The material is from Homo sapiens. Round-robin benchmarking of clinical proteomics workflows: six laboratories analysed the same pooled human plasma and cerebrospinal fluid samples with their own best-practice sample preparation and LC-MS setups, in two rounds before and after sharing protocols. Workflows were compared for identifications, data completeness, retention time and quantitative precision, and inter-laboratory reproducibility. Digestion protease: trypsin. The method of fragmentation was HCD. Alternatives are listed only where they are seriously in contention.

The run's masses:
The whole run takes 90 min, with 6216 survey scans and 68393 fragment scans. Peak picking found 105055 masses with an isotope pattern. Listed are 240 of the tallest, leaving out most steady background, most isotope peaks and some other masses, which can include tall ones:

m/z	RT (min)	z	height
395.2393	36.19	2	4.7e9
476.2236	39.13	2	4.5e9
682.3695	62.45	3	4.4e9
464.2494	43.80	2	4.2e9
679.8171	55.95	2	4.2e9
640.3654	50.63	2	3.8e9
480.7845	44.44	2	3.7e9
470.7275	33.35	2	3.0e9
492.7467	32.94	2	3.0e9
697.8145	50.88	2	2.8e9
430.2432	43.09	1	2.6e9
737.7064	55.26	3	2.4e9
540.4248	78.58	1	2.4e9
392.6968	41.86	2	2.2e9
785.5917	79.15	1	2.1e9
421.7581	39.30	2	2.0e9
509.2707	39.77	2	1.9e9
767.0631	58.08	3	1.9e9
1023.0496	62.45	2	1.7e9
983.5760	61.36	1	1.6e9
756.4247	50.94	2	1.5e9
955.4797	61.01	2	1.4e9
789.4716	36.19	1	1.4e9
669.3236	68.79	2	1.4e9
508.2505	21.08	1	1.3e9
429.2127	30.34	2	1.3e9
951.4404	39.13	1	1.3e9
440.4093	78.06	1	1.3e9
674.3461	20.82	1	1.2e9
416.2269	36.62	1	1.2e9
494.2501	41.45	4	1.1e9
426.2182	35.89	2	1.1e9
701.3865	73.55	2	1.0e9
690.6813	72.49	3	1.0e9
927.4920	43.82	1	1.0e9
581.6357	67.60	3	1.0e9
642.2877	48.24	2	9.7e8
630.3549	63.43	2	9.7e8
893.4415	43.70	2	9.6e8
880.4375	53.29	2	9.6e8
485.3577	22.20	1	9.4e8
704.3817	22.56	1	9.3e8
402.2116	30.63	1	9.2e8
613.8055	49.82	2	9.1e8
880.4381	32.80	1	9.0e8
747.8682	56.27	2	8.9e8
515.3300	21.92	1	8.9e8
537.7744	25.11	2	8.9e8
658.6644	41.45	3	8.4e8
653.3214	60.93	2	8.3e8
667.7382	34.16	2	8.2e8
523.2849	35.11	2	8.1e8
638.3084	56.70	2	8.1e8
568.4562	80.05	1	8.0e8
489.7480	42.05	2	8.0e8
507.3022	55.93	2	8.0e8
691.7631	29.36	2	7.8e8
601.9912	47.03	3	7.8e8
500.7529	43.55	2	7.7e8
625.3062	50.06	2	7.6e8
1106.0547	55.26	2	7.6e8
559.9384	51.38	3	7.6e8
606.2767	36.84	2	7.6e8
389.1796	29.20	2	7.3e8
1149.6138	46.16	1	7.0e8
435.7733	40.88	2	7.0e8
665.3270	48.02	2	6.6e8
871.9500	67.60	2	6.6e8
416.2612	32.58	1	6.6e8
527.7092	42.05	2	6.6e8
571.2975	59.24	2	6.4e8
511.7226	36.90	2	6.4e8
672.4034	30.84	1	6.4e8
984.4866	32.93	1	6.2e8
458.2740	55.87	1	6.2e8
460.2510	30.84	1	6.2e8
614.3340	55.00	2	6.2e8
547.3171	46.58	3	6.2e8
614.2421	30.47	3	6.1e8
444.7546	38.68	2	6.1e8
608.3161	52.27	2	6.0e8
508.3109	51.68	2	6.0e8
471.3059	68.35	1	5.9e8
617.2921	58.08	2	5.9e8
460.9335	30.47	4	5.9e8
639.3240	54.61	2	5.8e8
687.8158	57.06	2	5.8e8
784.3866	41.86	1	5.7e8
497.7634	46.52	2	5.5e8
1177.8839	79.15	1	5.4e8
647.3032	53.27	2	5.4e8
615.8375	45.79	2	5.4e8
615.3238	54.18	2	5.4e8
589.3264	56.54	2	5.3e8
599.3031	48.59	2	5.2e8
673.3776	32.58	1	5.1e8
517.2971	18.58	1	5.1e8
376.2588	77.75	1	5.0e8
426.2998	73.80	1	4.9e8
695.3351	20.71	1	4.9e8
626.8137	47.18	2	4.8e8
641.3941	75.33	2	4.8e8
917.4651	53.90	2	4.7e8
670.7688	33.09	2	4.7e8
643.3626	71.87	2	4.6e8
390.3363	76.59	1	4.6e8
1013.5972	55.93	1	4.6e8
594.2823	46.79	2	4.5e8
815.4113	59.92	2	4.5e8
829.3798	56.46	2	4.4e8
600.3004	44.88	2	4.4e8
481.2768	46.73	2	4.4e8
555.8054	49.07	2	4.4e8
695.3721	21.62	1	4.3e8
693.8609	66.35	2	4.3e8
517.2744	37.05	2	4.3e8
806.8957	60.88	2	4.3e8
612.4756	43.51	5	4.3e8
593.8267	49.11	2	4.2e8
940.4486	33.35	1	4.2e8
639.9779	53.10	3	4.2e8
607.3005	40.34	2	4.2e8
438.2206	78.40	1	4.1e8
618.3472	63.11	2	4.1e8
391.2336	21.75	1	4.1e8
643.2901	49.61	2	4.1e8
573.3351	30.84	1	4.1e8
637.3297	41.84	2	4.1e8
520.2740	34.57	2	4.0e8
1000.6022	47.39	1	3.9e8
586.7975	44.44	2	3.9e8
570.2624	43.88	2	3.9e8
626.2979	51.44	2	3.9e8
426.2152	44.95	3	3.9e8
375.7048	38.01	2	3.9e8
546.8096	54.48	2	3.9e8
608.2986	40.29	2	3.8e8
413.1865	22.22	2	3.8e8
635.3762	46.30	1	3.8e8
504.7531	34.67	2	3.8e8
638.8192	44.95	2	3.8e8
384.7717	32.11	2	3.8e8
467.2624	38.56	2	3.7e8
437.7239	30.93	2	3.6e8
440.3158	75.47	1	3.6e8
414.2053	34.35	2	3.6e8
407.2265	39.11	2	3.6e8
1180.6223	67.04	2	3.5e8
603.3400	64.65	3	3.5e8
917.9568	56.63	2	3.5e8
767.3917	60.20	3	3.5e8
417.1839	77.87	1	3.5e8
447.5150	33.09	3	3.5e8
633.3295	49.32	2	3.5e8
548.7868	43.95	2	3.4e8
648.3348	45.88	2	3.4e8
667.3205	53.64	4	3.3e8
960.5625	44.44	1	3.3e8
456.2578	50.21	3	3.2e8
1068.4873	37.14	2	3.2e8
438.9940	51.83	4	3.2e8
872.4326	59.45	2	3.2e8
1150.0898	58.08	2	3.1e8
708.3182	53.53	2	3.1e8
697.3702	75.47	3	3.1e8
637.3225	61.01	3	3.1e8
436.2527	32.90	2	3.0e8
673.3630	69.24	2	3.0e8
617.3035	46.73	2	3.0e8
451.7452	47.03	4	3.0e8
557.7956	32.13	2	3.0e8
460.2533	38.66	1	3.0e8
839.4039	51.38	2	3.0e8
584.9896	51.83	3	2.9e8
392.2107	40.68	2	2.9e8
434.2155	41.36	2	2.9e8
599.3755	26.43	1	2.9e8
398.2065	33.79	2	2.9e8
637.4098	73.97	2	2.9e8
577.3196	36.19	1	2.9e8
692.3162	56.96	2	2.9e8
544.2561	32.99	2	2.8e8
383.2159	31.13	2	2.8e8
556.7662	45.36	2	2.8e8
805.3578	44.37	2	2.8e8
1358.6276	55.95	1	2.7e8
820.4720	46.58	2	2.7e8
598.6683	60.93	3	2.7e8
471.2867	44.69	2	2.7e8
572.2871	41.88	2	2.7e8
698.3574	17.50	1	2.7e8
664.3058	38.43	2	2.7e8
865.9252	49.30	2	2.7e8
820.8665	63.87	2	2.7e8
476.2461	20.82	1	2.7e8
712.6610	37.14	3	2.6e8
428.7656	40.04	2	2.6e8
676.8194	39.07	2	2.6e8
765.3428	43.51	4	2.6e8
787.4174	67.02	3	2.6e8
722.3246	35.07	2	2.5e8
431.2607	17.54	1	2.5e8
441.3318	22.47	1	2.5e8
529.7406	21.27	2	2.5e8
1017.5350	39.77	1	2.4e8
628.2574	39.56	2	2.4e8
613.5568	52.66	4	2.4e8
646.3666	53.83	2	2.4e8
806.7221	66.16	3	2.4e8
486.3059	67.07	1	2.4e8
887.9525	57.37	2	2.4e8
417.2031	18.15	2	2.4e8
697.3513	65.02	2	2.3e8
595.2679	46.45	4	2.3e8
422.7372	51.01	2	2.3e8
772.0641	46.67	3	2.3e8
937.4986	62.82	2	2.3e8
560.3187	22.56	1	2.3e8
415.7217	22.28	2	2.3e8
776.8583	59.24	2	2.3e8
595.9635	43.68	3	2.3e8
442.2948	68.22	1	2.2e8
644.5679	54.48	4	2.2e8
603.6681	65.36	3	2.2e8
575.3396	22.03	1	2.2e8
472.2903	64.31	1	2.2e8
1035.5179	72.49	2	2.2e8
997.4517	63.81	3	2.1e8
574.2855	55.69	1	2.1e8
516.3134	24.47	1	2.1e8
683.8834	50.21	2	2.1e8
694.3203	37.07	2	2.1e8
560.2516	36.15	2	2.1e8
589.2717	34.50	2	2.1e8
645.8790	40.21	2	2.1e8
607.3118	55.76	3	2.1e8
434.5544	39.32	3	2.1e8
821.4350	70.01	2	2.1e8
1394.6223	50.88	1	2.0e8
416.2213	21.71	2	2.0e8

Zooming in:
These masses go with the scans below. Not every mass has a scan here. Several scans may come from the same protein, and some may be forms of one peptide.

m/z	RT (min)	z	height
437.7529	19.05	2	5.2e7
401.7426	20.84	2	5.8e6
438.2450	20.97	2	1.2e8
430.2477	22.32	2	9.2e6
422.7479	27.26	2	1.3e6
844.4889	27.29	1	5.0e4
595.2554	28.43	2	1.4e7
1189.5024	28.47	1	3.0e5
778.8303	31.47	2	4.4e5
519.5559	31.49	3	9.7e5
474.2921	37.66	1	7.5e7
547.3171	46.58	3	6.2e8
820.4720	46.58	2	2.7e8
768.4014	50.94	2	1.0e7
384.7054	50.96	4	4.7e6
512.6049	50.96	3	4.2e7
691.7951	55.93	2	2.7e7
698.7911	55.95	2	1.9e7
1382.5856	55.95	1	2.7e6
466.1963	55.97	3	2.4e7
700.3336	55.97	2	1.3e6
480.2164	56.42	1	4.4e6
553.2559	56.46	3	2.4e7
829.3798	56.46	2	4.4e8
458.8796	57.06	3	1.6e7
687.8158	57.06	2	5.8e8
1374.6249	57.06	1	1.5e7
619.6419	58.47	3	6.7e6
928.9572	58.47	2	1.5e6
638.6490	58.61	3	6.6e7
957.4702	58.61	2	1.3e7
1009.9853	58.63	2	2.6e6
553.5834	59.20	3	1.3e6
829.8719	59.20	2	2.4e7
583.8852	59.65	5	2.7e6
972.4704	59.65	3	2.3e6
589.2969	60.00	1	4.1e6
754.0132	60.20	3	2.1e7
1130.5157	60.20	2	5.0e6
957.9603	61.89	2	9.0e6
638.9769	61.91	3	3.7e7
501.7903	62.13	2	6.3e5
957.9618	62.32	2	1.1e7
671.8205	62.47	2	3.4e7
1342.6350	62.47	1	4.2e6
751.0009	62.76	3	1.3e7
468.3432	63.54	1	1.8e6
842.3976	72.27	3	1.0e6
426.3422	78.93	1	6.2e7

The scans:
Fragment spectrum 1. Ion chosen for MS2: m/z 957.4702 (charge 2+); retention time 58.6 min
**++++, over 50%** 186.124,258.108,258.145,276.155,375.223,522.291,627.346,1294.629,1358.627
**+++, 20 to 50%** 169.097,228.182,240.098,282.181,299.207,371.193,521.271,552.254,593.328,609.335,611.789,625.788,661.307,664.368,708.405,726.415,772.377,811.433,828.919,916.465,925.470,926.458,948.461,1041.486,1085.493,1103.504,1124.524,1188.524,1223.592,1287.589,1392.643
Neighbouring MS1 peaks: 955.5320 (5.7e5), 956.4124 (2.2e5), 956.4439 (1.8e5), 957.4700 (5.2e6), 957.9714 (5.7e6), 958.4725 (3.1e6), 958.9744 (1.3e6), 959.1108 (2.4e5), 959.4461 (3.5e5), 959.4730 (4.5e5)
Best candidate: EQLK[Carbamidomethyl]AVM[Oxidation]DDFAAFVEK
Estimated confidence: fairly high
Protein: Albumin (ALB, P02768)
Matched peaks:
276.155 y2
375.223 y3
522.291 y4
593.328 y5
664.368 y6
811.433 y7
926.458 y8
1041.486 y9
1188.524 y10
1287.589 y11
1358.627 y12
772.377 y13++
828.919 y14++
258.108 b2
371.193 b3
627.346 b5
726.415 b6
1103.504 b9
552.254 b9++
625.788 b10++
661.307 b11++
1392.643 b12
258.145 y2-H2O
1124.524 y10-CH4SO
1223.592 y11-CH4SO
1294.629 y12-CH4SO
240.098 b2-H2O
609.335 b5-H2O
708.405 b6-H2O
1085.493 b9-H2O
925.470 precursor-CH4SO++
948.461 precursor-H2O++
299.207 int LK[Carbamidomethyl]

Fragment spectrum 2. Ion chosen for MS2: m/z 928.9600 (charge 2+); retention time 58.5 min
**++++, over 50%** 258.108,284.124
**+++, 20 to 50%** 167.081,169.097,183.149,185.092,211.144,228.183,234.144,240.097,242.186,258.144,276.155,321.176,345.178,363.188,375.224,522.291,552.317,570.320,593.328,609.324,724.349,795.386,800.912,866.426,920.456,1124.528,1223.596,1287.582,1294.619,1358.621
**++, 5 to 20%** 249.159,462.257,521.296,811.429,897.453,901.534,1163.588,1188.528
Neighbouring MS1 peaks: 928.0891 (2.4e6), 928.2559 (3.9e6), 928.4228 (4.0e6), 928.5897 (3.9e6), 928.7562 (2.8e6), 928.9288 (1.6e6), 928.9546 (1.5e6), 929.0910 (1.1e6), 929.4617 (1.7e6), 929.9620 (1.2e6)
Against scan 1, the neutral mass is about 57.02 Da lighter. The peaks in common include scan 1's y2, y3, y4, y5, y7, y10, y11 and y12. Moved by the same mass: scan 1's b5 to 570.320.
Best candidate: EQLKAVM[Oxidation]DDFAAFVEK
Estimated confidence: high
Protein: Albumin (ALB, P02768)
Matched peaks:
276.155 y2
375.224 y3
522.291 y4
593.328 y5
811.429 y7
1188.528 y10
1287.582 y11
1358.621 y12
258.108 b2
570.320 b5
258.144 y2-H2O
1124.528 y10-CH4SO
1223.596 y11-CH4SO
1294.619 y12-CH4SO
240.097 b2-H2O
552.317 b5-H2O
920.456 precursor-NH3++

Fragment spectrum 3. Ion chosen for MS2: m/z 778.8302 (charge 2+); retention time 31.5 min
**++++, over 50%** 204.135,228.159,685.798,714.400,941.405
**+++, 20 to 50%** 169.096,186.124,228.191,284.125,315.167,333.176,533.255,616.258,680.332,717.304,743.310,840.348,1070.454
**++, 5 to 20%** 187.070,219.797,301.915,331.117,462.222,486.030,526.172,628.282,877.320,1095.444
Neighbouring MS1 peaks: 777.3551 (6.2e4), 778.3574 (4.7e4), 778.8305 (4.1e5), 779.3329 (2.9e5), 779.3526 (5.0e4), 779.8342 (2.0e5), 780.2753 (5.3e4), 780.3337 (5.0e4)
Best candidate: ADDK[Carbamidomethyl]ETC[Carbamidomethyl]FAEEGK
Estimated confidence: medium
Protein: Albumin (ALB, P02768), if the peptide is right
Matched peaks:
204.135 y2
333.176 y3
462.222 y4
533.255 y5
680.332 y6
840.348 y7
941.405 y8
1070.454 y9
628.282 y10++
685.798 y11++
743.310 y12++
187.070 b2
616.258 b5
717.304 b6
877.320 b7
1095.444 b9
186.124 y2-H2O
315.167 y3-H2O

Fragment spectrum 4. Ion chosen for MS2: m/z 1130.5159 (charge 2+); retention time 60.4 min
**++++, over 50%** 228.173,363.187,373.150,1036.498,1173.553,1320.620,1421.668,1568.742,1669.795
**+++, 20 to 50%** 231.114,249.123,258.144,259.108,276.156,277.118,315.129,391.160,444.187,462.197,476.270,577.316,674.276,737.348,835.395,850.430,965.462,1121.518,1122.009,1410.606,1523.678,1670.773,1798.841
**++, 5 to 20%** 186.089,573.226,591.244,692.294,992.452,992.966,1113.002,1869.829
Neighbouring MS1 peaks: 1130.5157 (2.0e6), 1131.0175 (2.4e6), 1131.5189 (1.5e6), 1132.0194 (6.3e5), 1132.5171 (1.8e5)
Best candidate: EFNAETFTFHADIC[Carbamidomethyl]TLSEK
Estimated confidence: high
Protein: Albumin (ALB, P02768)
Matched peaks:
276.156 y2
363.187 y3
476.270 y4
577.316 y5
737.348 y6
850.430 y7
965.462 y8
1036.498 y9
1173.553 y10
1320.620 y11
1421.668 y12
1568.742 y13
1669.795 y14
835.395 y14++
1798.841 y15
992.452 y17++
277.118 b2
391.160 b3
462.197 b4
591.244 b5
692.294 b6
1410.606 b12
1523.678 b13
258.144 y2-H2O
259.108 b2-H2O
373.150 b3-H2O
444.187 b4-H2O
573.226 b5-H2O
674.276 b6-H2O
249.123 a2
1121.518 precursor-H2O++
1122.009 precursor-NH3++
315.129 int NAE

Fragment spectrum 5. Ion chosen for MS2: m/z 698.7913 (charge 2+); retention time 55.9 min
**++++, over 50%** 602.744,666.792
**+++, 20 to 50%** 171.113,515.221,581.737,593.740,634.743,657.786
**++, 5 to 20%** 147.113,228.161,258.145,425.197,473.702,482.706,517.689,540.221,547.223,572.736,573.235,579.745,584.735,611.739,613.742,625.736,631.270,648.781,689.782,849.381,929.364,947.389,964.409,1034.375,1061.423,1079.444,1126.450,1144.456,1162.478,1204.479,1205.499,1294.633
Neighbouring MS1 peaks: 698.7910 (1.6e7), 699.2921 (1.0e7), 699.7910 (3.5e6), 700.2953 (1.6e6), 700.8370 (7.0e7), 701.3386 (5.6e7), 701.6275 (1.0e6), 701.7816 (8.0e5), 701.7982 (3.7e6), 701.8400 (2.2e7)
Best candidate: unassigned

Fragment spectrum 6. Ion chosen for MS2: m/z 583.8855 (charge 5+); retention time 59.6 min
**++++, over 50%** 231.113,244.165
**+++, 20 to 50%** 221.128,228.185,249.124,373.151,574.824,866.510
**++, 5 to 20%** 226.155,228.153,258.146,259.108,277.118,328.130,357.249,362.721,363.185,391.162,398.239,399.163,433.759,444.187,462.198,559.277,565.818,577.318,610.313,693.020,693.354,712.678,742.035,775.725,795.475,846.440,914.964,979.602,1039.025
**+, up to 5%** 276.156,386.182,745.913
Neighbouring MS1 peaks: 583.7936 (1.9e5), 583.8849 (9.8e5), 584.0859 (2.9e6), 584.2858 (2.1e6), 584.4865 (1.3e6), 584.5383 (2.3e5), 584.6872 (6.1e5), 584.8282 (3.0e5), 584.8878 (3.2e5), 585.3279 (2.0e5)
Compared with scan 4, this peptide measures about 655.37 Da heavier. Recurring here: scan 4's b2, b3 and b4.
Best candidate: EFNAETFTFHADIC[Carbamidomethyl]TLSEKERQ[Deamidated]IK
Estimated confidence: medium
Protein: Albumin (ALB, P02768), if the peptide is right
Matched peaks:
846.440 y14++
914.964 y15++
610.313 y15+++
1039.025 y17++
693.020 y17+++
742.035 y18+++
775.725 y19+++
277.118 b2
391.162 b3
462.198 b4
259.108 b2-H2O
373.151 b3-H2O
444.187 b4-H2O
249.124 a2
386.182 int TFH
693.354 y17+++ iso1

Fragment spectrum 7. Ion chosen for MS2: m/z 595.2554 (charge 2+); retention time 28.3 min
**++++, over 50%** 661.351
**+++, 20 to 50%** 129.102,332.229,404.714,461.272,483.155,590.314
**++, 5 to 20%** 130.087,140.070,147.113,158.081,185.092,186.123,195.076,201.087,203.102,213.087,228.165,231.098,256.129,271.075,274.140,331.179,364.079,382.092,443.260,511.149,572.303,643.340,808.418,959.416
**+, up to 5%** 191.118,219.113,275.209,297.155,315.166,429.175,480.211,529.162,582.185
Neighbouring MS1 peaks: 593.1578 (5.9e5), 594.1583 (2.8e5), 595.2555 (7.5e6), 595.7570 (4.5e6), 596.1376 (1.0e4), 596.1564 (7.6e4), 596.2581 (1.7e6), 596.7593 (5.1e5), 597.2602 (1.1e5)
Best candidate: ETC[Trioxidation]FAEEGKK
Estimated confidence: fairly high
Protein: Albumin (ALB, P02768)
Matched peaks:
147.113 y1
275.209 y2
332.229 y3
461.272 y4
590.314 y5
661.351 y6
331.179 y6++
808.418 y7
404.714 y7++
959.416 y8
480.211 y8++
231.098 b2
382.092 b3
529.162 b4
129.102 y1-H2O
130.087 y1-NH3
443.260 y4-H2O
572.303 y5-H2O
643.340 y6-H2O
213.087 b2-H2O
364.079 b3-H2O
511.149 b4-H2O
582.185 b5-H2O
203.102 a2
186.123 int GK
191.118 int FA-CO
201.087 int AE
219.113 int FA
297.155 int EGK-H2O
315.166 int EGK

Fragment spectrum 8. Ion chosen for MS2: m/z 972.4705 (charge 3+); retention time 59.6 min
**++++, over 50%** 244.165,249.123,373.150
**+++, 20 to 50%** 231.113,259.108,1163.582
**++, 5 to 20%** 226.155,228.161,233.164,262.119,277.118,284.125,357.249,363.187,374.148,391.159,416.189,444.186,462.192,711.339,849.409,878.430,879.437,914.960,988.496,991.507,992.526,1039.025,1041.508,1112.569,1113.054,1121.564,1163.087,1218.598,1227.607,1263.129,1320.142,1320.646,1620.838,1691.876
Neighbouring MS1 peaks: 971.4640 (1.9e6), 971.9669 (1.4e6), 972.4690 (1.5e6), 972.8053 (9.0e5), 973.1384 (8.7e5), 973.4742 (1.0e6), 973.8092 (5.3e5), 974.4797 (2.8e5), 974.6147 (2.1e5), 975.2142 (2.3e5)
Relative to scan 4, this peptide measures about 655.37 Da heavier. Shared peaks include that scan's b2, b3 and b4. Moved by the same mass, divided by the ion's charge: that scan's y8 to 1620.838 (y13 here), y9 to 1691.876 (y14 here), y14++ to 1163.087 (y19++ here), y17++ to 1320.142 (y22++ here).
Best candidate: EFNAETFTFHADIC[Carbamidomethyl]TLSEKERQ[Deamidated]IK
Estimated confidence: medium
Protein: Albumin (ALB, P02768), if the peptide is right
Matched peaks:
1620.838 y13
1691.876 y14
914.960 y15++
988.496 y16++
1039.025 y17++
1112.569 y18++
1163.087 y19++
1227.607 y20++
1263.129 y21++
1320.142 y22++
277.118 b2
391.159 b3
462.192 b4
1218.598 y20-H2O++
259.108 b2-H2O
373.150 b3-H2O
444.186 b4-H2O
249.123 a2
262.119 int FN
1163.582 y19++ iso1
1320.646 y22++ iso1

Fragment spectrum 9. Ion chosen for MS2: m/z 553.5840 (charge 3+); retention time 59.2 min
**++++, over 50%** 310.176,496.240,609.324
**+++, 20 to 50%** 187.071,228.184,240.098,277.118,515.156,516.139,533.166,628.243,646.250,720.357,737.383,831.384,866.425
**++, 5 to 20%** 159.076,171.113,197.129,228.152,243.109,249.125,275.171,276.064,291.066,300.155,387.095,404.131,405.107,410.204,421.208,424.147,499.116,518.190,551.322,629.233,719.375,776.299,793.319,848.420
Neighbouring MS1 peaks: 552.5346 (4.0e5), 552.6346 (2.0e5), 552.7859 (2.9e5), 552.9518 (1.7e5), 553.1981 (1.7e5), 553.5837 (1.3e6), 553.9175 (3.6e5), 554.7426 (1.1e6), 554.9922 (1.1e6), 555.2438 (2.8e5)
Best candidate: QN[Deamidated]C[Carbamidomethyl]ELFEQLGEYK
Estimated confidence: high
Protein: Albumin (ALB, P02768)
Matched peaks:
310.176 y2
496.240 y4
609.324 y5
737.383 y6
866.425 y7
533.166 b4
646.250 b5
793.319 b6
421.208 y3-H2O
719.375 y6-H2O
720.357 y6-NH3
848.420 y7-H2O
387.095 b3-NH3
515.156 b4-H2O
516.139 b4-NH3
628.243 b5-H2O
776.299 b6-NH3
159.076 int GE-CO
171.113 int LG
187.071 int GE
249.125 int FE-CO
276.064 int N[Deamidated]C[Carbamidomethyl]
277.118 int FE
300.155 int LGE
405.107 int N[Deamidated]C[Carbamidomethyl]E
518.190 int N[Deamidated]C[Carbamidomethyl]EL

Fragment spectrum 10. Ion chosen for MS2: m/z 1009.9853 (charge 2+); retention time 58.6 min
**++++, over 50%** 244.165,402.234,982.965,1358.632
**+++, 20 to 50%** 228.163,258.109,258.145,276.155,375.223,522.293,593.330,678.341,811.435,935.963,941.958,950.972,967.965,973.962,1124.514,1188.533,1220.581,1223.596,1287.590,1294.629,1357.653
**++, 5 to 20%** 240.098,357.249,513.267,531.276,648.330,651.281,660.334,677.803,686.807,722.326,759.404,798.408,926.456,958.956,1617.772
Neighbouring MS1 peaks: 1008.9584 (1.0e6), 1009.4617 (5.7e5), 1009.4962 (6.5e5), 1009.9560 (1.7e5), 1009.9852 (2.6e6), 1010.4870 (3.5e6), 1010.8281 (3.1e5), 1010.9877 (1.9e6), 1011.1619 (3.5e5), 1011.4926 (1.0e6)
Relative to scan 1, the neutral mass is about 105.03 Da heavier. The peaks in common include scan 1's y3, y4, y5, y7, y8, y10, y11 and y12.
Best candidate: EQLK[Hex]AVM[Oxidation]DDFAAFVEK
Estimated confidence: fairly high
Protein: Albumin (ALB, P02768)
Matched peaks:
276.155 y2
375.223 y3
522.293 y4
593.330 y5
811.435 y7
926.456 y8
1188.533 y10
1287.590 y11
1358.632 y12
258.109 b2
258.145 y2-H2O
1223.596 y11-CH4SO
1294.629 y12-CH4SO
240.098 b2-H2O

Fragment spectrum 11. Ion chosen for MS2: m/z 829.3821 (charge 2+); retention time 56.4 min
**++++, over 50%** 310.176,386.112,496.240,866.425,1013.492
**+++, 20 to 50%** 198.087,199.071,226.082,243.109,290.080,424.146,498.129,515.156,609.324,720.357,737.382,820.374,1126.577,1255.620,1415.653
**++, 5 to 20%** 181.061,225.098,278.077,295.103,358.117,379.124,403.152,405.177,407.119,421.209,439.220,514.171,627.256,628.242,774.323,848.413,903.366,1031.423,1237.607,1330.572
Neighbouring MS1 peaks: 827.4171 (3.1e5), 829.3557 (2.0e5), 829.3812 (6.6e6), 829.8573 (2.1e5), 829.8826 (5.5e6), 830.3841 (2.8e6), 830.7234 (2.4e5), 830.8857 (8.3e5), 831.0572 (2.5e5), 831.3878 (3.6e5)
Compared with scan 9, the neutral mass is about 0.98 Da lighter. Shared peaks include scan 9's y2, y4, y5, y6 and y7.
Best candidate: QNC[Carbamidomethyl]ELFEQLGEYK
Estimated confidence: high
Protein: Albumin (ALB, P02768)
Matched peaks:
310.176 y2
439.220 y3
496.240 y4
609.324 y5
737.382 y6
866.425 y7
1013.492 y8
1126.577 y9
1255.620 y10
1415.653 y11
243.109 b2
421.209 y3-H2O
720.357 y6-NH3
848.413 y7-H2O
1237.607 y10-H2O
225.098 b2-H2O
226.082 b2-NH3
386.112 b3-NH3
514.171 b4-H2O
515.156 b4-NH3
627.256 b5-H2O
628.242 b5-NH3
774.323 b6-H2O
903.366 b7-H2O
1031.423 b8-H2O
1330.572 b11-H2O
820.374 precursor-H2O++
290.080 int C[Carbamidomethyl]E
405.177 int FEQ

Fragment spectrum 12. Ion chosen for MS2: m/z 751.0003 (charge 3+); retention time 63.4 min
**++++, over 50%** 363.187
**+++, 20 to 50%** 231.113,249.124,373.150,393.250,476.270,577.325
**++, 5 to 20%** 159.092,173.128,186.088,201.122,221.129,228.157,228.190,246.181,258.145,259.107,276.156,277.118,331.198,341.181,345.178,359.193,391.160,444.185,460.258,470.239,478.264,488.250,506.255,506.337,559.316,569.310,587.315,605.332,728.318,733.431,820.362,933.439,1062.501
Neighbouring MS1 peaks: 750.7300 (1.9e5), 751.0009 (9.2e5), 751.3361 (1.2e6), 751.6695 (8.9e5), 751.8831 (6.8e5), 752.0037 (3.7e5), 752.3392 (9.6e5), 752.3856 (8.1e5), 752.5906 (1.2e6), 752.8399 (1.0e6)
Best candidate: EFNAETFTFHADIC[Trioxidation]TLSEK
Estimated confidence: low
Protein: Albumin (ALB, P02768), if the peptide is right
Matched peaks:
276.156 y2
363.187 y3
476.270 y4
577.325 y5
728.318 y6
277.118 b2
391.160 b3
258.145 y2-H2O
345.178 y3-H2O
559.316 y5-H2O
259.107 b2-H2O
373.150 b3-H2O
444.185 b4-H2O
249.124 a2
173.128 int LS-CO
186.088 int NA
201.122 int LS

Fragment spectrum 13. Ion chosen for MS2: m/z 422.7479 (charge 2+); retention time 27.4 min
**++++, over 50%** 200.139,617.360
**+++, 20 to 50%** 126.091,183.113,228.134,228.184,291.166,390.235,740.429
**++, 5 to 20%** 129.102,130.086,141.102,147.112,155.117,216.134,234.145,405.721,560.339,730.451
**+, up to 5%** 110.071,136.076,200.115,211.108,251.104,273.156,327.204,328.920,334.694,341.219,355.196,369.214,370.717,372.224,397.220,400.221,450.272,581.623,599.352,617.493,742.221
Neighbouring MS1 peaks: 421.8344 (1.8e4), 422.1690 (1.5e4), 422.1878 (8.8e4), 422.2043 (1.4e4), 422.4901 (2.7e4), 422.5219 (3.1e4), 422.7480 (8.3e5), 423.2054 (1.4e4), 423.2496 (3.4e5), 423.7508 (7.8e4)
Best candidate: NLGK[Acetyl]VGSK
Estimated confidence: fairly high
Protein: Albumin (ALB, P02768)
Matched peaks:
147.112 y1
234.145 y2
291.166 y3
390.235 y4
560.339 y5
617.360 y6
730.451 y7
228.134 b2
129.102 y1-H2O
130.086 y1-NH3
216.134 y2-H2O
273.156 y3-H2O
372.224 y4-H2O
599.352 y6-H2O
211.108 b2-NH3
200.139 a2
327.204 int GK[Acetyl]V
341.219 int LGK[Acetyl]
126.091 imm. K(ac)-NH3

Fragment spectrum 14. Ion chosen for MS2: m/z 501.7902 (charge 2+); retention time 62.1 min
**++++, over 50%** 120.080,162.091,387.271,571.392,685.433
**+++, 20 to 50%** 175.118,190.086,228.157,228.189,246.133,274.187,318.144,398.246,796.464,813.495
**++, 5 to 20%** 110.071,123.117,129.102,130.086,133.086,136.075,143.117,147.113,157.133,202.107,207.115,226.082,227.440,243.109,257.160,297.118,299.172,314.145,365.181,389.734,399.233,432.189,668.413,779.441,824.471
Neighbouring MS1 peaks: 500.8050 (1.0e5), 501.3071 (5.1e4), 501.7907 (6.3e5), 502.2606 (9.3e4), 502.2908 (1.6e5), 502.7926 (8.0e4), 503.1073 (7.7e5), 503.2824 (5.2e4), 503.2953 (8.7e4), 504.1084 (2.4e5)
Best candidate: [Acetyl]-FQNALLVR
Estimated confidence: low
Not ruled out: [Acetyl]-FQNALIVR (low)
Protein: Albumin (ALB, P02768)
Matched peaks for the first candidate:
175.118 y1
274.187 y2
387.271 y3
571.392 y5
685.433 y6
813.495 y7
190.086 b1
318.144 b2
432.189 b3
257.160 y2-NH3
668.413 y6-NH3
796.464 y7-NH3
162.091 a1
243.109 int QN
299.172 int NAL
314.145 int QNA
120.080 imm. F

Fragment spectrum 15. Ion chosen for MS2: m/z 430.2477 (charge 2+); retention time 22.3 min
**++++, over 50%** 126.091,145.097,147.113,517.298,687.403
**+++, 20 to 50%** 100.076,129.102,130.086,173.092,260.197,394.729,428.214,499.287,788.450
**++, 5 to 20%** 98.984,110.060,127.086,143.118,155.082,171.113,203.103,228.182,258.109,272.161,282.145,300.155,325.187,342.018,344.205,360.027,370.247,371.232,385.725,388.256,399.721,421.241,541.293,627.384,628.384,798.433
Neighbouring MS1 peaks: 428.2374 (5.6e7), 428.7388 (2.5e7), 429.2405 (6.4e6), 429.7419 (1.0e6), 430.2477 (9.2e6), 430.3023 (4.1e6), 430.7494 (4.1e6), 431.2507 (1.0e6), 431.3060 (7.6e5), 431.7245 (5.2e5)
Best candidate: ATK[Acetyl]EQLK
Estimated confidence: fairly high
Protein: Albumin (ALB, P02768)
Matched peaks:
147.113 y1
260.197 y2
388.256 y3
517.298 y4
687.403 y5
344.205 y5++
788.450 y6
394.729 y6++
173.092 b2
129.102 y1-H2O
130.086 y1-NH3
370.247 y3-H2O
371.232 y3-NH3
499.287 y4-H2O
385.725 y6-H2O++
155.082 b2-H2O
325.187 b3-H2O
145.097 a2
421.241 precursor-H2O++
258.109 int EQ
272.161 int TK[Acetyl]
282.145 int K[Acetyl]E-H2O
300.155 int K[Acetyl]E
428.214 int K[Acetyl]EQ
541.293 int K[Acetyl]EQL
126.091 imm. K(ac)-NH3
143.118 imm. K(ac)

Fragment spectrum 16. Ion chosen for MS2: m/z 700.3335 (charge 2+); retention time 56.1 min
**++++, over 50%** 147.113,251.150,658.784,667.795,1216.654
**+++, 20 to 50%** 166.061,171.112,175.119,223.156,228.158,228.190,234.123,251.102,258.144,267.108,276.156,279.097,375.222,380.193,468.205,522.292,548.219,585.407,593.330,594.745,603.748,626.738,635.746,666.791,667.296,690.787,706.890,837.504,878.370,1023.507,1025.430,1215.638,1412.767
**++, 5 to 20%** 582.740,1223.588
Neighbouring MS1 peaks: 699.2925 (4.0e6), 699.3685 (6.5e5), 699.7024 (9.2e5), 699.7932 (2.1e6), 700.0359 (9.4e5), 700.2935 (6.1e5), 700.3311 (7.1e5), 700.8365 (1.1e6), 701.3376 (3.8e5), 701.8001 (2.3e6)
Best candidate: AVMD[Carbamidomethyl]DFAAFVEK
Estimated confidence: very low
Not ruled out: AVMDD[Carbamidomethyl]FAAFVEK (very low); AVM[Carbamidomethyl]DDFAAFVEK (very low); [Carbamidomethyl]-AVMDDFAAFVEK (very low)
Protein: Albumin (ALB, P02768), if the peptide is right
Matched peaks for the first candidate:
147.113 y1
276.156 y2
375.222 y3
522.292 y4
593.330 y5
171.112 b2
878.370 b8
1025.430 b9
258.144 y2-H2O

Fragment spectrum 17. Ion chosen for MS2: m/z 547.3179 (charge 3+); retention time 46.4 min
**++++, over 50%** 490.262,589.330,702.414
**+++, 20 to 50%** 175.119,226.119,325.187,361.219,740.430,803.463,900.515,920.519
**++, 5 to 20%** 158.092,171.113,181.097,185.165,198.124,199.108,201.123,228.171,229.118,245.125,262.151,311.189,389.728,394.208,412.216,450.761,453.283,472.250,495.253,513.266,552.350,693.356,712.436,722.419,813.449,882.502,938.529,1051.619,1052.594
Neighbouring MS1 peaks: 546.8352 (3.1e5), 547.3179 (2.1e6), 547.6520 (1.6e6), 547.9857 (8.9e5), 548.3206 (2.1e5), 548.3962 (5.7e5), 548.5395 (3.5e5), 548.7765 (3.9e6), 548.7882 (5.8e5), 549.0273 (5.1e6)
Best candidate: KVPQVSTPTLVEVSR
Estimated confidence: high
Protein: Albumin (ALB, P02768)
Matched peaks:
175.119 y1
262.151 y2
361.219 y3
490.262 y4
589.330 y5
702.414 y6
803.463 y7
900.515 y8
450.761 y8++
228.171 b2
453.283 b4
552.350 b5
740.430 b7
938.529 b9
1051.619 b10
158.092 y1-NH3
245.125 y2-NH3
472.250 y4-H2O
882.502 y8-H2O
311.189 b6-H2O++
722.419 b7-H2O
920.519 b9-H2O
712.436 a7
171.113 int TP-CO
181.097 int TP-H2O
198.124 int PQ-CO
199.108 int TP
201.123 int VE-CO
226.119 int PQ
229.118 int VE
325.187 int VPQ
412.216 int PQVS
513.266 int PQVST

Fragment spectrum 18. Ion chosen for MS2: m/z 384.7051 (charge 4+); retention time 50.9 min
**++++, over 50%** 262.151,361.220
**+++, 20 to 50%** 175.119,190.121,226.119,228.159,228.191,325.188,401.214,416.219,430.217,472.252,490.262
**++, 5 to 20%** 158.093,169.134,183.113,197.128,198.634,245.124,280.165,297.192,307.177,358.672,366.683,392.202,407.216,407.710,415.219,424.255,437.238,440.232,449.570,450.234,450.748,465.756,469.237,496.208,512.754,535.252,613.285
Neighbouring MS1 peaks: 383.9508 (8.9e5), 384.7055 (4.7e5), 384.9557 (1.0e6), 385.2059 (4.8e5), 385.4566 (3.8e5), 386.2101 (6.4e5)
Relative to scan 17, this peptide measures about 104.14 Da lighter. Recurring here: that scan's y1, y2 and y3.
Best candidate: VPQVSTPTLVEVSR with an aluminium ion in place of three protons (+23.958 Da) (unlocalised)
Estimated confidence: fairly high
Protein: Albumin (ALB, P02768)
Matched peaks:
175.119 y1
262.151 y2
361.220 y3
613.285 y5
197.128 b2
325.188 b3
424.255 b4
158.093 y1-NH3
245.124 y2-NH3
496.208 y4-H2O
307.177 b3-H2O
169.134 a2
297.192 a3
226.119 int PQ

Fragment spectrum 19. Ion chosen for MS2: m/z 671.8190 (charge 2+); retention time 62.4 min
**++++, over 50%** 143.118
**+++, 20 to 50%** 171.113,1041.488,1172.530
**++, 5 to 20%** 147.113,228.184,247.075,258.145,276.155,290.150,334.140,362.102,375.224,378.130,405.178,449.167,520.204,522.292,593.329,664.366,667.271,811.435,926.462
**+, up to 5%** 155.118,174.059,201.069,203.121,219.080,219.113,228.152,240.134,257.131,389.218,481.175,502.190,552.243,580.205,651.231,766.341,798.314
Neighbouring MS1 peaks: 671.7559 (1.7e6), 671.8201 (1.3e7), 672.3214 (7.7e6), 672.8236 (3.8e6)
Against scan 2, this peptide measures about 514.28 Da lighter. Shared peaks include that scan's y2, y3, y4, y5 and y7.
Best candidate: AVMDDFAAFVEK
Estimated confidence: high
Protein: Albumin (ALB, P02768)
Matched peaks:
147.113 y1
276.155 y2
375.224 y3
522.292 y4
593.329 y5
664.366 y6
811.435 y7
926.462 y8
1041.488 y9
1172.530 y10
171.113 b2
258.145 y2-H2O
143.118 a2
219.080 int MD-CO
219.113 int FA
247.075 int MD
290.150 int FAA
334.140 int DFA
362.102 int MDD
378.130 int DDF
389.218 int AAFV
405.178 int DFAA
449.167 int DDFA

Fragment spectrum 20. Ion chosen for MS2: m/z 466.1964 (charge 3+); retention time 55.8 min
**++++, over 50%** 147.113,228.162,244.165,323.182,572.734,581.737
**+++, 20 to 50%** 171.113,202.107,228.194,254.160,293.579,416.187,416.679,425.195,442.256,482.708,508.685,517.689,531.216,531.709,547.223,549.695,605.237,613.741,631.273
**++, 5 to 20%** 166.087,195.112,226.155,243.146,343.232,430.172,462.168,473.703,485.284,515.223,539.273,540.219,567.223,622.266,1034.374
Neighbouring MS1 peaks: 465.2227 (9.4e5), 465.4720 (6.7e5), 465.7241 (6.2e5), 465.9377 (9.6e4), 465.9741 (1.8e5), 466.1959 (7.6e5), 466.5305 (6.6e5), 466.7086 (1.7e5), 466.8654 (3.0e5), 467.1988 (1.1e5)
Best candidate: AVM[Oxidation]DDFAAFVEK + a calcium ion in place of two protons (+37.947 Da) (site open)
Estimated confidence: fairly high
Protein: Albumin (ALB, P02768)
Matched peaks:
147.113 y1
631.273 y5
425.195 y7++
482.708 y8++
540.219 y9++
613.741 y10++
171.113 b2
416.187 y7-H2O++
416.679 y7-NH3++
473.703 y8-H2O++
531.216 y9-H2O++
531.709 y9-NH3++
581.737 y10-CH4SO++

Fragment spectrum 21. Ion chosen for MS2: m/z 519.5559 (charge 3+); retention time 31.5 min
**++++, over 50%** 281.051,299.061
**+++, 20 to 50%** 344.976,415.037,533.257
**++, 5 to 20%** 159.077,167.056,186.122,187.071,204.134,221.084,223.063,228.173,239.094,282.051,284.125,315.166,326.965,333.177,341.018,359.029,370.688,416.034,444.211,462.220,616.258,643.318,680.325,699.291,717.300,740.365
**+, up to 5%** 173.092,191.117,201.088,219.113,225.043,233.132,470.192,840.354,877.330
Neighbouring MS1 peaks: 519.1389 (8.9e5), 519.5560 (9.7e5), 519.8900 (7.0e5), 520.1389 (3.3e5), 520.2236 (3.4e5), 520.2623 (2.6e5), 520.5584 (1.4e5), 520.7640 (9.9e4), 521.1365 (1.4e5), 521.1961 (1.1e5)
Best candidate: ADDK[Carbamidomethyl]ETC[Carbamidomethyl]FAEEGK
Estimated confidence: low
Not ruled out: ADD[Carbamidomethyl]KETC[Carbamidomethyl]FAEEGK (very low); ADDKE[Carbamidomethyl]TC[Carbamidomethyl]FAEEGK (very low)
Protein: Albumin (ALB, P02768), if the peptide is right
Matched peaks for the first candidate:
204.134 y2
333.177 y3
462.220 y4
533.257 y5
680.325 y6
840.354 y7
187.071 b2
616.258 b5
717.300 b6
877.330 b7
186.122 y2-H2O
315.166 y3-H2O
444.211 y4-H2O
470.192 b4-NH3
699.291 b6-H2O
159.077 a2

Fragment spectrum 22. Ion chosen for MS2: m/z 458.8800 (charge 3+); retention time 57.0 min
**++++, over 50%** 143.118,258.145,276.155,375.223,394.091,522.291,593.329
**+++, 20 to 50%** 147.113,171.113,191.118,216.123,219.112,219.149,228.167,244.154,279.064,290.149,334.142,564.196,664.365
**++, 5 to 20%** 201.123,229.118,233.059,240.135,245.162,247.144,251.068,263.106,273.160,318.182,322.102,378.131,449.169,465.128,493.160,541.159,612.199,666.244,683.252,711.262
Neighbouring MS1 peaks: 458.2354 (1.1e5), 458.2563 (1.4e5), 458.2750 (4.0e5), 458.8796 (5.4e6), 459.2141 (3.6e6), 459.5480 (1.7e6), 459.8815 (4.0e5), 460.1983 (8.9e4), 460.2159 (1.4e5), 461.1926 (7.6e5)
Relative to scan 19, this peptide measures about 31.99 Da heavier. Shared peaks include scan 19's b2, y1, y2, y3, y4, y5 and y6.
Best candidate: AVM[Dioxidation]DDFAAFVEK
Estimated confidence: fairly high
Protein: Albumin (ALB, P02768)
Matched peaks:
147.113 y1
276.155 y2
375.223 y3
522.291 y4
593.329 y5
664.365 y6
171.113 b2
334.142 b3
449.169 b4
564.196 b5
711.262 b6
258.145 y2-H2O
143.118 a2
191.118 int FA-CO
201.123 int VE-CO
219.112 int FA
219.149 int FV-CO
229.118 int VE
247.144 int FV
251.068 int M[Dioxidation]D-CO
263.106 int VM[Dioxidation]
279.064 int M[Dioxidation]D
290.149 int FAA
318.182 int AFV
378.131 int VM[Dioxidation]D
394.091 int M[Dioxidation]DD
493.160 int VM[Dioxidation]DD
541.159 int M[Dioxidation]DDF

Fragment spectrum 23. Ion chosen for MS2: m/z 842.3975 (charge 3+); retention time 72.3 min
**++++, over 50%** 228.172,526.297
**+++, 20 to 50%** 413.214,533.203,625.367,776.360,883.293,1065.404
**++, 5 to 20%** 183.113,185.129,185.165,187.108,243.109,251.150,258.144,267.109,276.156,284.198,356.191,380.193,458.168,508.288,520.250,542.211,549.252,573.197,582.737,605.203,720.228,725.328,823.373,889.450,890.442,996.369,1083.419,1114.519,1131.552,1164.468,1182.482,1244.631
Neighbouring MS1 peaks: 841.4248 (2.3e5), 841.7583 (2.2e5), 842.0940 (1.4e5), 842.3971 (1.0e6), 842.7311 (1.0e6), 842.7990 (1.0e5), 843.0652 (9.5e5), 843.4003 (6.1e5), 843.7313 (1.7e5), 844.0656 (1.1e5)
Best candidate: M[Oxidation]PC[Carbamidomethyl]AEDYLSVVLNQLC[Trioxidation]VLHEK
Estimated confidence: fairly high
Protein: Albumin (ALB, P02768)
Matched peaks:
276.156 y2
413.214 y3
526.297 y4
625.367 y5
776.360 y6
889.450 y7
1131.552 y9
1244.631 y10
605.203 b5
720.228 b6
883.293 b7
996.369 b8
1083.419 b9
1182.482 b10
258.144 y2-H2O
508.288 y4-H2O
1114.519 y9-NH3
1065.404 b9-H2O
1164.468 b10-H2O
187.108 int SV
243.109 int NQ
251.150 int LH
267.109 int HE
356.191 int LNQ
380.193 int LHE
458.168 int PC[Carbamidomethyl]AE
573.197 int PC[Carbamidomethyl]AED

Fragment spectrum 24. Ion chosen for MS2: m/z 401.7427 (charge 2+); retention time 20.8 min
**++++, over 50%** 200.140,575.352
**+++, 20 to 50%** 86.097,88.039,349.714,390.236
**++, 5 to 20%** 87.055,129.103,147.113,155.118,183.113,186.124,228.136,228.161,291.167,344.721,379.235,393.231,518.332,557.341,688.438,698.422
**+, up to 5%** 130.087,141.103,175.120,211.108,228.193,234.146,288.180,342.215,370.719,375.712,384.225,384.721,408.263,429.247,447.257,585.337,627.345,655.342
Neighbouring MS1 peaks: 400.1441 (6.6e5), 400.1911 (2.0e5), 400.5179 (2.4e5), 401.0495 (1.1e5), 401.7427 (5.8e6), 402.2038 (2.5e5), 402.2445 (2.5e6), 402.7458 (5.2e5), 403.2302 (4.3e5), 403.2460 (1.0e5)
Relative to scan 13, the neutral mass is about 42.01 Da lighter. Recurring here: that scan's b2, y1, y2, y3 and y4. Shifted by that mass: that scan's y5 to 518.332, y6 to 575.352, y7 to 688.438.
Best candidate: NLGKVGSK
Estimated confidence: high
Protein: Albumin (ALB, P02768)
Matched peaks:
147.113 y1
234.146 y2
291.167 y3
390.236 y4
518.332 y5
575.352 y6
288.180 y6++
688.438 y7
344.721 y7++
228.136 b2
129.103 y1-H2O
130.087 y1-NH3
557.341 y6-H2O
211.108 b2-NH3
87.055 a1
200.140 a2
393.231 precursor-NH3++
186.124 int GK
342.215 int GKVG
86.097 imm. L/I

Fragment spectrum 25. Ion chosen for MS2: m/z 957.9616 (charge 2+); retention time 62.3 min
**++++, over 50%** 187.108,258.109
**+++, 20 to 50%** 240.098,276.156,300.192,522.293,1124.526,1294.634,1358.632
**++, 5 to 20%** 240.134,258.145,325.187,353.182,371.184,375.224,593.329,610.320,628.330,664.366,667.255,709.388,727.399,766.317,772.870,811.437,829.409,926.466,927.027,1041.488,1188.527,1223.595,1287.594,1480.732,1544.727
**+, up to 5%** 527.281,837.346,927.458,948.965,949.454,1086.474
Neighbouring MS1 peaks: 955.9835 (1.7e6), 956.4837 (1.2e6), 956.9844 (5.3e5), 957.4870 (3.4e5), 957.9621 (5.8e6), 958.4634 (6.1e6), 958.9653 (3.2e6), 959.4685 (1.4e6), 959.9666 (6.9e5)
Compared with scan 1, this peptide measures about 0.98 Da heavier. The peaks in common include scan 1's y5, y6, y7, y8, y9, y10, y11 and y12. Moved by the same mass, divided by the ion's charge: scan 1's b5 to 628.330, b6 to 727.399, y13++ to 772.870, y14++ to 829.409.
Best candidate: EQLK[Carboxymethyl]AVM[Oxidation]DDFAAFVEK
Estimated confidence: medium
Protein: Albumin (ALB, P02768), if the peptide is right
Matched peaks:
276.156 y2
375.224 y3
522.293 y4
593.329 y5
664.366 y6
811.437 y7
926.466 y8
1041.488 y9
1188.527 y10
1287.594 y11
1358.632 y12
1544.727 y13
772.870 y13++
829.409 y14++
258.109 b2
628.330 b5
727.399 b6
258.145 y2-H2O
1124.526 y10-CH4SO
1223.595 y11-CH4SO
1294.634 y12-CH4SO
1480.732 y13-CH4SO
240.098 b2-H2O
353.182 b3-H2O
610.320 b5-H2O
709.388 b6-H2O
1086.474 b9-H2O
948.965 precursor-H2O++
949.454 precursor-NH3++
300.192 int LK[Carboxymethyl]

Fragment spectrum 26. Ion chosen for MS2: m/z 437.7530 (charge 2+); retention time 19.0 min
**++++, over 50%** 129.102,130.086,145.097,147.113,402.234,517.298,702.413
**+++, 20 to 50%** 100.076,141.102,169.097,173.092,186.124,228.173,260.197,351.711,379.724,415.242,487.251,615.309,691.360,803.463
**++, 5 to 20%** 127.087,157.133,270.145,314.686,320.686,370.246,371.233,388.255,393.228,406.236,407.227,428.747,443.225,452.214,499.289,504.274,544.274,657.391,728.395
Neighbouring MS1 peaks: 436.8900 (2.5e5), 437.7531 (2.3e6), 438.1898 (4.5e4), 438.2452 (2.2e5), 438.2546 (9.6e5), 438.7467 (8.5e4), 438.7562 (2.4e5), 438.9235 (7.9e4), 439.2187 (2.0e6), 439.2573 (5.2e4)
Compared with scan 15, this peptide measures about 15.01 Da heavier. Recurring here: that scan's b2, y1, y2, y3 and y4. Shifted by that mass, divided by the ion's charge: scan 15's y5 to 702.413, y5++ to 351.711, y6 to 803.463, y6++ to 402.234.
Best candidate: ATK[Carbamidomethyl]EQLK
Estimated confidence: medium
Protein: Albumin (ALB, P02768), if the peptide is right
Matched peaks:
147.113 y1
260.197 y2
388.255 y3
517.298 y4
702.413 y5
351.711 y5++
803.463 y6
402.234 y6++
173.092 b2
487.251 b4
615.309 b5
728.395 b6
129.102 y1-H2O
130.086 y1-NH3
370.246 y3-H2O
371.233 y3-NH3
499.289 y4-H2O
393.228 y6-H2O++
145.097 a2
428.747 precursor-H2O++
443.225 int K[Carbamidomethyl]EQ
544.274 int TK[Carbamidomethyl]EQ

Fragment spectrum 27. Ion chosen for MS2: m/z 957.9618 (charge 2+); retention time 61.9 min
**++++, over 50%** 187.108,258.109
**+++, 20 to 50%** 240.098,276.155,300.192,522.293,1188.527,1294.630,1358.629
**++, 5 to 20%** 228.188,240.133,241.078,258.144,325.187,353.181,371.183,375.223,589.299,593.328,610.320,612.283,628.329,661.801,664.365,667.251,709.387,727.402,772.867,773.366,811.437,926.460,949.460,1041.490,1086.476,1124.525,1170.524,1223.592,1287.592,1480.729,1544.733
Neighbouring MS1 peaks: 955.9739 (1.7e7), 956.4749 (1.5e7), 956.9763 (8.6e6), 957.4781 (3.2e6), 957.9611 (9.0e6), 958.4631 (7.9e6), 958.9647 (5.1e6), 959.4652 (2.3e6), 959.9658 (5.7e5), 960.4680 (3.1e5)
Compared with scan 1, this peptide measures about 0.98 Da heavier. The peaks in common include that scan's y5, y6, y7, y8, y9, y10, y11 and y12. Moved by the same mass, divided by the ion's charge: scan 1's b5 to 628.329, b6 to 727.402, b11++ to 661.801, y13++ to 772.867.
Best candidate: EQLK[Carboxymethyl]AVM[Oxidation]DDFAAFVEK
Estimated confidence: medium
Protein: Albumin (ALB, P02768), if the peptide is right
Matched peaks:
276.155 y2
375.223 y3
522.293 y4
593.328 y5
664.365 y6
811.437 y7
926.460 y8
1041.490 y9
1188.527 y10
1287.592 y11
1358.629 y12
1544.733 y13
772.867 y13++
258.109 b2
628.329 b5
727.402 b6
661.801 b11++
258.144 y2-H2O
1124.525 y10-CH4SO
1170.524 y10-H2O
1223.592 y11-CH4SO
1294.630 y12-CH4SO
1480.729 y13-CH4SO
240.098 b2-H2O
241.078 b2-NH3
353.181 b3-H2O
610.320 b5-H2O
709.387 b6-H2O
1086.476 b9-H2O
300.192 int LK[Carboxymethyl]
773.366 y13++ iso1

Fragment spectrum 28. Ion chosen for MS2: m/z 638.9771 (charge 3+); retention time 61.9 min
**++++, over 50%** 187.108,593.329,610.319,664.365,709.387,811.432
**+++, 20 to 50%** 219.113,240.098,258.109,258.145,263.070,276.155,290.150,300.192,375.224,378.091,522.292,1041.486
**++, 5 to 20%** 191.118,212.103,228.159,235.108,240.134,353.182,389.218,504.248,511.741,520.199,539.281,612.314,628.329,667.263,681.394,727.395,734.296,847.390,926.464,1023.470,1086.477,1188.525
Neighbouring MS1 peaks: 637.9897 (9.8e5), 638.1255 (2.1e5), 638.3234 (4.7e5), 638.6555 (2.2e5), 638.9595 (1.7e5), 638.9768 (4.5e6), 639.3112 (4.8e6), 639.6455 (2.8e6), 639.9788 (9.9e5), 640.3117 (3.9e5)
Relative to scan 1, this peptide measures about 0.98 Da heavier. Recurring here: scan 1's y3, y4, y5, y6, y7, y8, y9 and y10. Shifted by that mass: scan 1's b5 to 628.329, b6 to 727.395.
Best candidate: EQLK[Carboxymethyl]AVM[Oxidation]DDFAAFVEK
Estimated confidence: medium
Protein: Albumin (ALB, P02768), if the peptide is right
Matched peaks:
276.155 y2
375.224 y3
522.292 y4
593.329 y5
664.365 y6
811.432 y7
926.464 y8
1041.486 y9
1188.525 y10
258.109 b2
628.329 b5
727.395 b6
258.145 y2-H2O
1023.470 y9-H2O
240.098 b2-H2O
353.182 b3-H2O
539.281 b4-H2O
610.319 b5-H2O
709.387 b6-H2O
1086.477 b9-H2O
191.118 int FA-CO
219.113 int FA
263.070 int M[Oxidation]D
290.150 int FAA
300.192 int LK[Carboxymethyl]
389.218 int AAFV
504.248 int K[Carboxymethyl]AVM[Oxidation]

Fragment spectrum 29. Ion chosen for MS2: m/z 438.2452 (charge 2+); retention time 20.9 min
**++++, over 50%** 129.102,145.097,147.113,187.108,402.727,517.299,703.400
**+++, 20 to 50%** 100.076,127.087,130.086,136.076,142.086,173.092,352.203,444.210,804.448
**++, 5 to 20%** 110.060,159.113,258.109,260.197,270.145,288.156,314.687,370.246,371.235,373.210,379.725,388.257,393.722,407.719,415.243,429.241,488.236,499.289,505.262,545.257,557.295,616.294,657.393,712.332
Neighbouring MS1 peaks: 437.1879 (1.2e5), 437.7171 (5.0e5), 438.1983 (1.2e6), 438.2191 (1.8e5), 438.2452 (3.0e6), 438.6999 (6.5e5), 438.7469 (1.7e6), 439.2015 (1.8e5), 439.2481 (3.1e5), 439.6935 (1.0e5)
Relative to scan 15, this peptide measures about 16.00 Da heavier. The peaks in common include that scan's b2, y1, y2, y3 and y4. Shifted by that mass, divided by the ion's charge: scan 15's y5 to 703.400, y5++ to 352.203, y6 to 804.448, y6++ to 402.727.
Best candidate: ATK[Carboxymethyl]EQLK
Estimated confidence: medium
Protein: Albumin (ALB, P02768), if the peptide is right
Matched peaks:
147.113 y1
260.197 y2
388.257 y3
517.299 y4
703.400 y5
352.203 y5++
804.448 y6
402.727 y6++
173.092 b2
488.236 b4
616.294 b5
129.102 y1-H2O
130.086 y1-NH3
370.246 y3-H2O
499.289 y4-H2O
393.722 y6-H2O++
145.097 a2
429.241 precursor-H2O++
258.109 int EQ
270.145 int TK[Carboxymethyl]-H2O
288.156 int TK[Carboxymethyl]
444.210 int K[Carboxymethyl]EQ
545.257 int TK[Carboxymethyl]EQ
557.295 int K[Carboxymethyl]EQL

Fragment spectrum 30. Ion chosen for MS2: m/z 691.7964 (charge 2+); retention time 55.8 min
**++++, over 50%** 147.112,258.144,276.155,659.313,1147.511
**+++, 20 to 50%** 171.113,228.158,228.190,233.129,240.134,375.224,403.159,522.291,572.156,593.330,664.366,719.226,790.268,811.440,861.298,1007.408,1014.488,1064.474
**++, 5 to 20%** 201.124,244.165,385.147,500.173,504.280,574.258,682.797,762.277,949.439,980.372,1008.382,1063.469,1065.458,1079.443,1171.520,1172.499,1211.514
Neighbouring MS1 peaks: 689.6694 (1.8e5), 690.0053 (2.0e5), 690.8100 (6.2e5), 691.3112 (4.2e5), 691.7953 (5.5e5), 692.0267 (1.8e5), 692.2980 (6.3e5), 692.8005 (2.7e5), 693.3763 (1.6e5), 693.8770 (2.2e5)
Against scan 19, this peptide measures about 39.95 Da heavier. The peaks in common include that scan's b2, y1, y2, y3, y4, y5, y6 and y7.
Best candidate: AVM[Oxidation]DDFAAFVEK with an aluminium ion in place of three protons (+23.958 Da); the site is not settled
Estimated confidence: fairly high
Protein: Albumin (ALB, P02768)
Matched peaks:
147.112 y1
276.155 y2
375.224 y3
522.291 y4
593.330 y5
664.366 y6
811.440 y7
1065.458 y9
171.113 b2
572.156 b5
719.226 b6
790.268 b7
861.298 b8
1008.382 b9
258.144 y2-H2O
504.280 y4-H2O
980.372 a9
682.797 precursor-H2O++

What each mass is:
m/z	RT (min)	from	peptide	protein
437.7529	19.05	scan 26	ATK[Carbamidomethyl]EQLK (uncertain)	ALB, if the peptide is right
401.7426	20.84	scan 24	NLGKVGSK	ALB
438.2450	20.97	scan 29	ATK[Carboxymethyl]EQLK (uncertain)	ALB, if the peptide is right
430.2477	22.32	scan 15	ATK[Acetyl]EQLK	ALB
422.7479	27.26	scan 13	NLGK[Acetyl]VGSK	ALB
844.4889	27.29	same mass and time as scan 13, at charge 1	NLGK[Acetyl]VGSK	ALB
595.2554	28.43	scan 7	ETC[Trioxidation]FAEEGKK	ALB
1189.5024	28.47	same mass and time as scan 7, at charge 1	ETC[Trioxidation]FAEEGKK	ALB
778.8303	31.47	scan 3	ADDK[Carbamidomethyl]ETC[Carbamidomethyl]FAEEGK (uncertain)	ALB, if the peptide is right
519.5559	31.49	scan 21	ADDK[Carbamidomethyl]ETC[Carbamidomethyl]FAEEGK (uncertain)	ALB, if the peptide is right
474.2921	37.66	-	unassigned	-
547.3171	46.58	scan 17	KVPQVSTPTLVEVSR	ALB
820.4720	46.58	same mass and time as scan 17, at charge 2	KVPQVSTPTLVEVSR	ALB
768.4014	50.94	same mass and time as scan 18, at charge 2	VPQVSTPTLVEVSR, carrying an aluminium ion in place of three protons (+23.958 Da) at an undetermined site	ALB
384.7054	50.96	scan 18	VPQVSTPTLVEVSR + an aluminium ion in place of three protons (+23.958 Da) (site open)	ALB
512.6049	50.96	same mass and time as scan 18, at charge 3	VPQVSTPTLVEVSR plus an aluminium ion in place of three protons (+23.958 Da), site not determined	ALB
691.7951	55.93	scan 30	AVM[Oxidation]DDFAAFVEK with an aluminium ion in place of three protons (+23.958 Da); the site is not settled	ALB
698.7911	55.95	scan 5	unassigned	-
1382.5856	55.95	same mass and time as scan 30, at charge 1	AVM[Oxidation]DDFAAFVEK with an aluminium ion in place of three protons (+23.958 Da); the site is not settled	ALB
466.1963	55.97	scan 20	AVM[Oxidation]DDFAAFVEK with a calcium ion in place of two protons (+37.947 Da); the site is not settled	ALB
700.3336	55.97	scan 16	AVMD[Carbamidomethyl]DFAAFVEK (only a guess)	ALB, if the peptide is right
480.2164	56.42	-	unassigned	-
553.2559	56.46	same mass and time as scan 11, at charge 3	QNC[Carbamidomethyl]ELFEQLGEYK	ALB
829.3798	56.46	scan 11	QNC[Carbamidomethyl]ELFEQLGEYK	ALB
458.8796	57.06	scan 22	AVM[Dioxidation]DDFAAFVEK	ALB
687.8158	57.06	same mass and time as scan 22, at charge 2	AVM[Dioxidation]DDFAAFVEK	ALB
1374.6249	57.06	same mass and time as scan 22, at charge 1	AVM[Dioxidation]DDFAAFVEK	ALB
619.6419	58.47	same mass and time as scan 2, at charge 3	EQLKAVM[Oxidation]DDFAAFVEK	ALB
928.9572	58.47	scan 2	EQLKAVM[Oxidation]DDFAAFVEK	ALB
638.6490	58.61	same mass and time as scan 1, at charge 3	EQLK[Carbamidomethyl]AVM[Oxidation]DDFAAFVEK	ALB
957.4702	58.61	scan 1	EQLK[Carbamidomethyl]AVM[Oxidation]DDFAAFVEK	ALB
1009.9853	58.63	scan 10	EQLK[Hex]AVM[Oxidation]DDFAAFVEK	ALB
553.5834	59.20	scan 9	QN[Deamidated]C[Carbamidomethyl]ELFEQLGEYK	ALB
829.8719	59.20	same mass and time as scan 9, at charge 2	QN[Deamidated]C[Carbamidomethyl]ELFEQLGEYK	ALB
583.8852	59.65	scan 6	EFNAETFTFHADIC[Carbamidomethyl]TLSEKERQ[Deamidated]IK (uncertain)	ALB, if the peptide is right
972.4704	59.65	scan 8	EFNAETFTFHADIC[Carbamidomethyl]TLSEKERQ[Deamidated]IK (uncertain)	ALB, if the peptide is right
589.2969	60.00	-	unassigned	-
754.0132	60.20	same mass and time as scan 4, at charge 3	EFNAETFTFHADIC[Carbamidomethyl]TLSEK	ALB
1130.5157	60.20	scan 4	EFNAETFTFHADIC[Carbamidomethyl]TLSEK	ALB
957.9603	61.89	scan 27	EQLK[Carboxymethyl]AVM[Oxidation]DDFAAFVEK (uncertain)	ALB, if the peptide is right
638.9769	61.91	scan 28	EQLK[Carboxymethyl]AVM[Oxidation]DDFAAFVEK (uncertain)	ALB, if the peptide is right
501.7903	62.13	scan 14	[Acetyl]-FQNALLVR (I or L uncertain)	ALB
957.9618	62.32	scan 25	EQLK[Carboxymethyl]AVM[Oxidation]DDFAAFVEK (uncertain)	ALB, if the peptide is right
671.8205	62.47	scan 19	AVMDDFAAFVEK	ALB
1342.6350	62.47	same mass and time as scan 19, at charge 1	AVMDDFAAFVEK	ALB
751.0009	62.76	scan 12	EFNAETFTFHADIC[Trioxidation]TLSEK (only a guess)	ALB, if the peptide is right
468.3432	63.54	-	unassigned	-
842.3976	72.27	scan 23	M[Oxidation]PC[Carbamidomethyl]AEDYLSVVLNQLC[Trioxidation]VLHEK	ALB
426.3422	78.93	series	likely a PEG-type polymer or detergent, in a series with steps of C2H4O	-

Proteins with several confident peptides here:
- Scans 1, 2, 4, 7, 9, 10, 11, 13, 14, 15, 17, 18, 19, 20, 22, 23, 24 and 30: 11 peptides of Albumin (ALB, P02768). These scans cover residues 414-434, 438-460, 470-490, 525-543, 563-581 and 589-598 of its 609 residues. Scans 3, 6, 8, 12, 16, 21, 25, 26, 27, 28 and 29 may belong here too.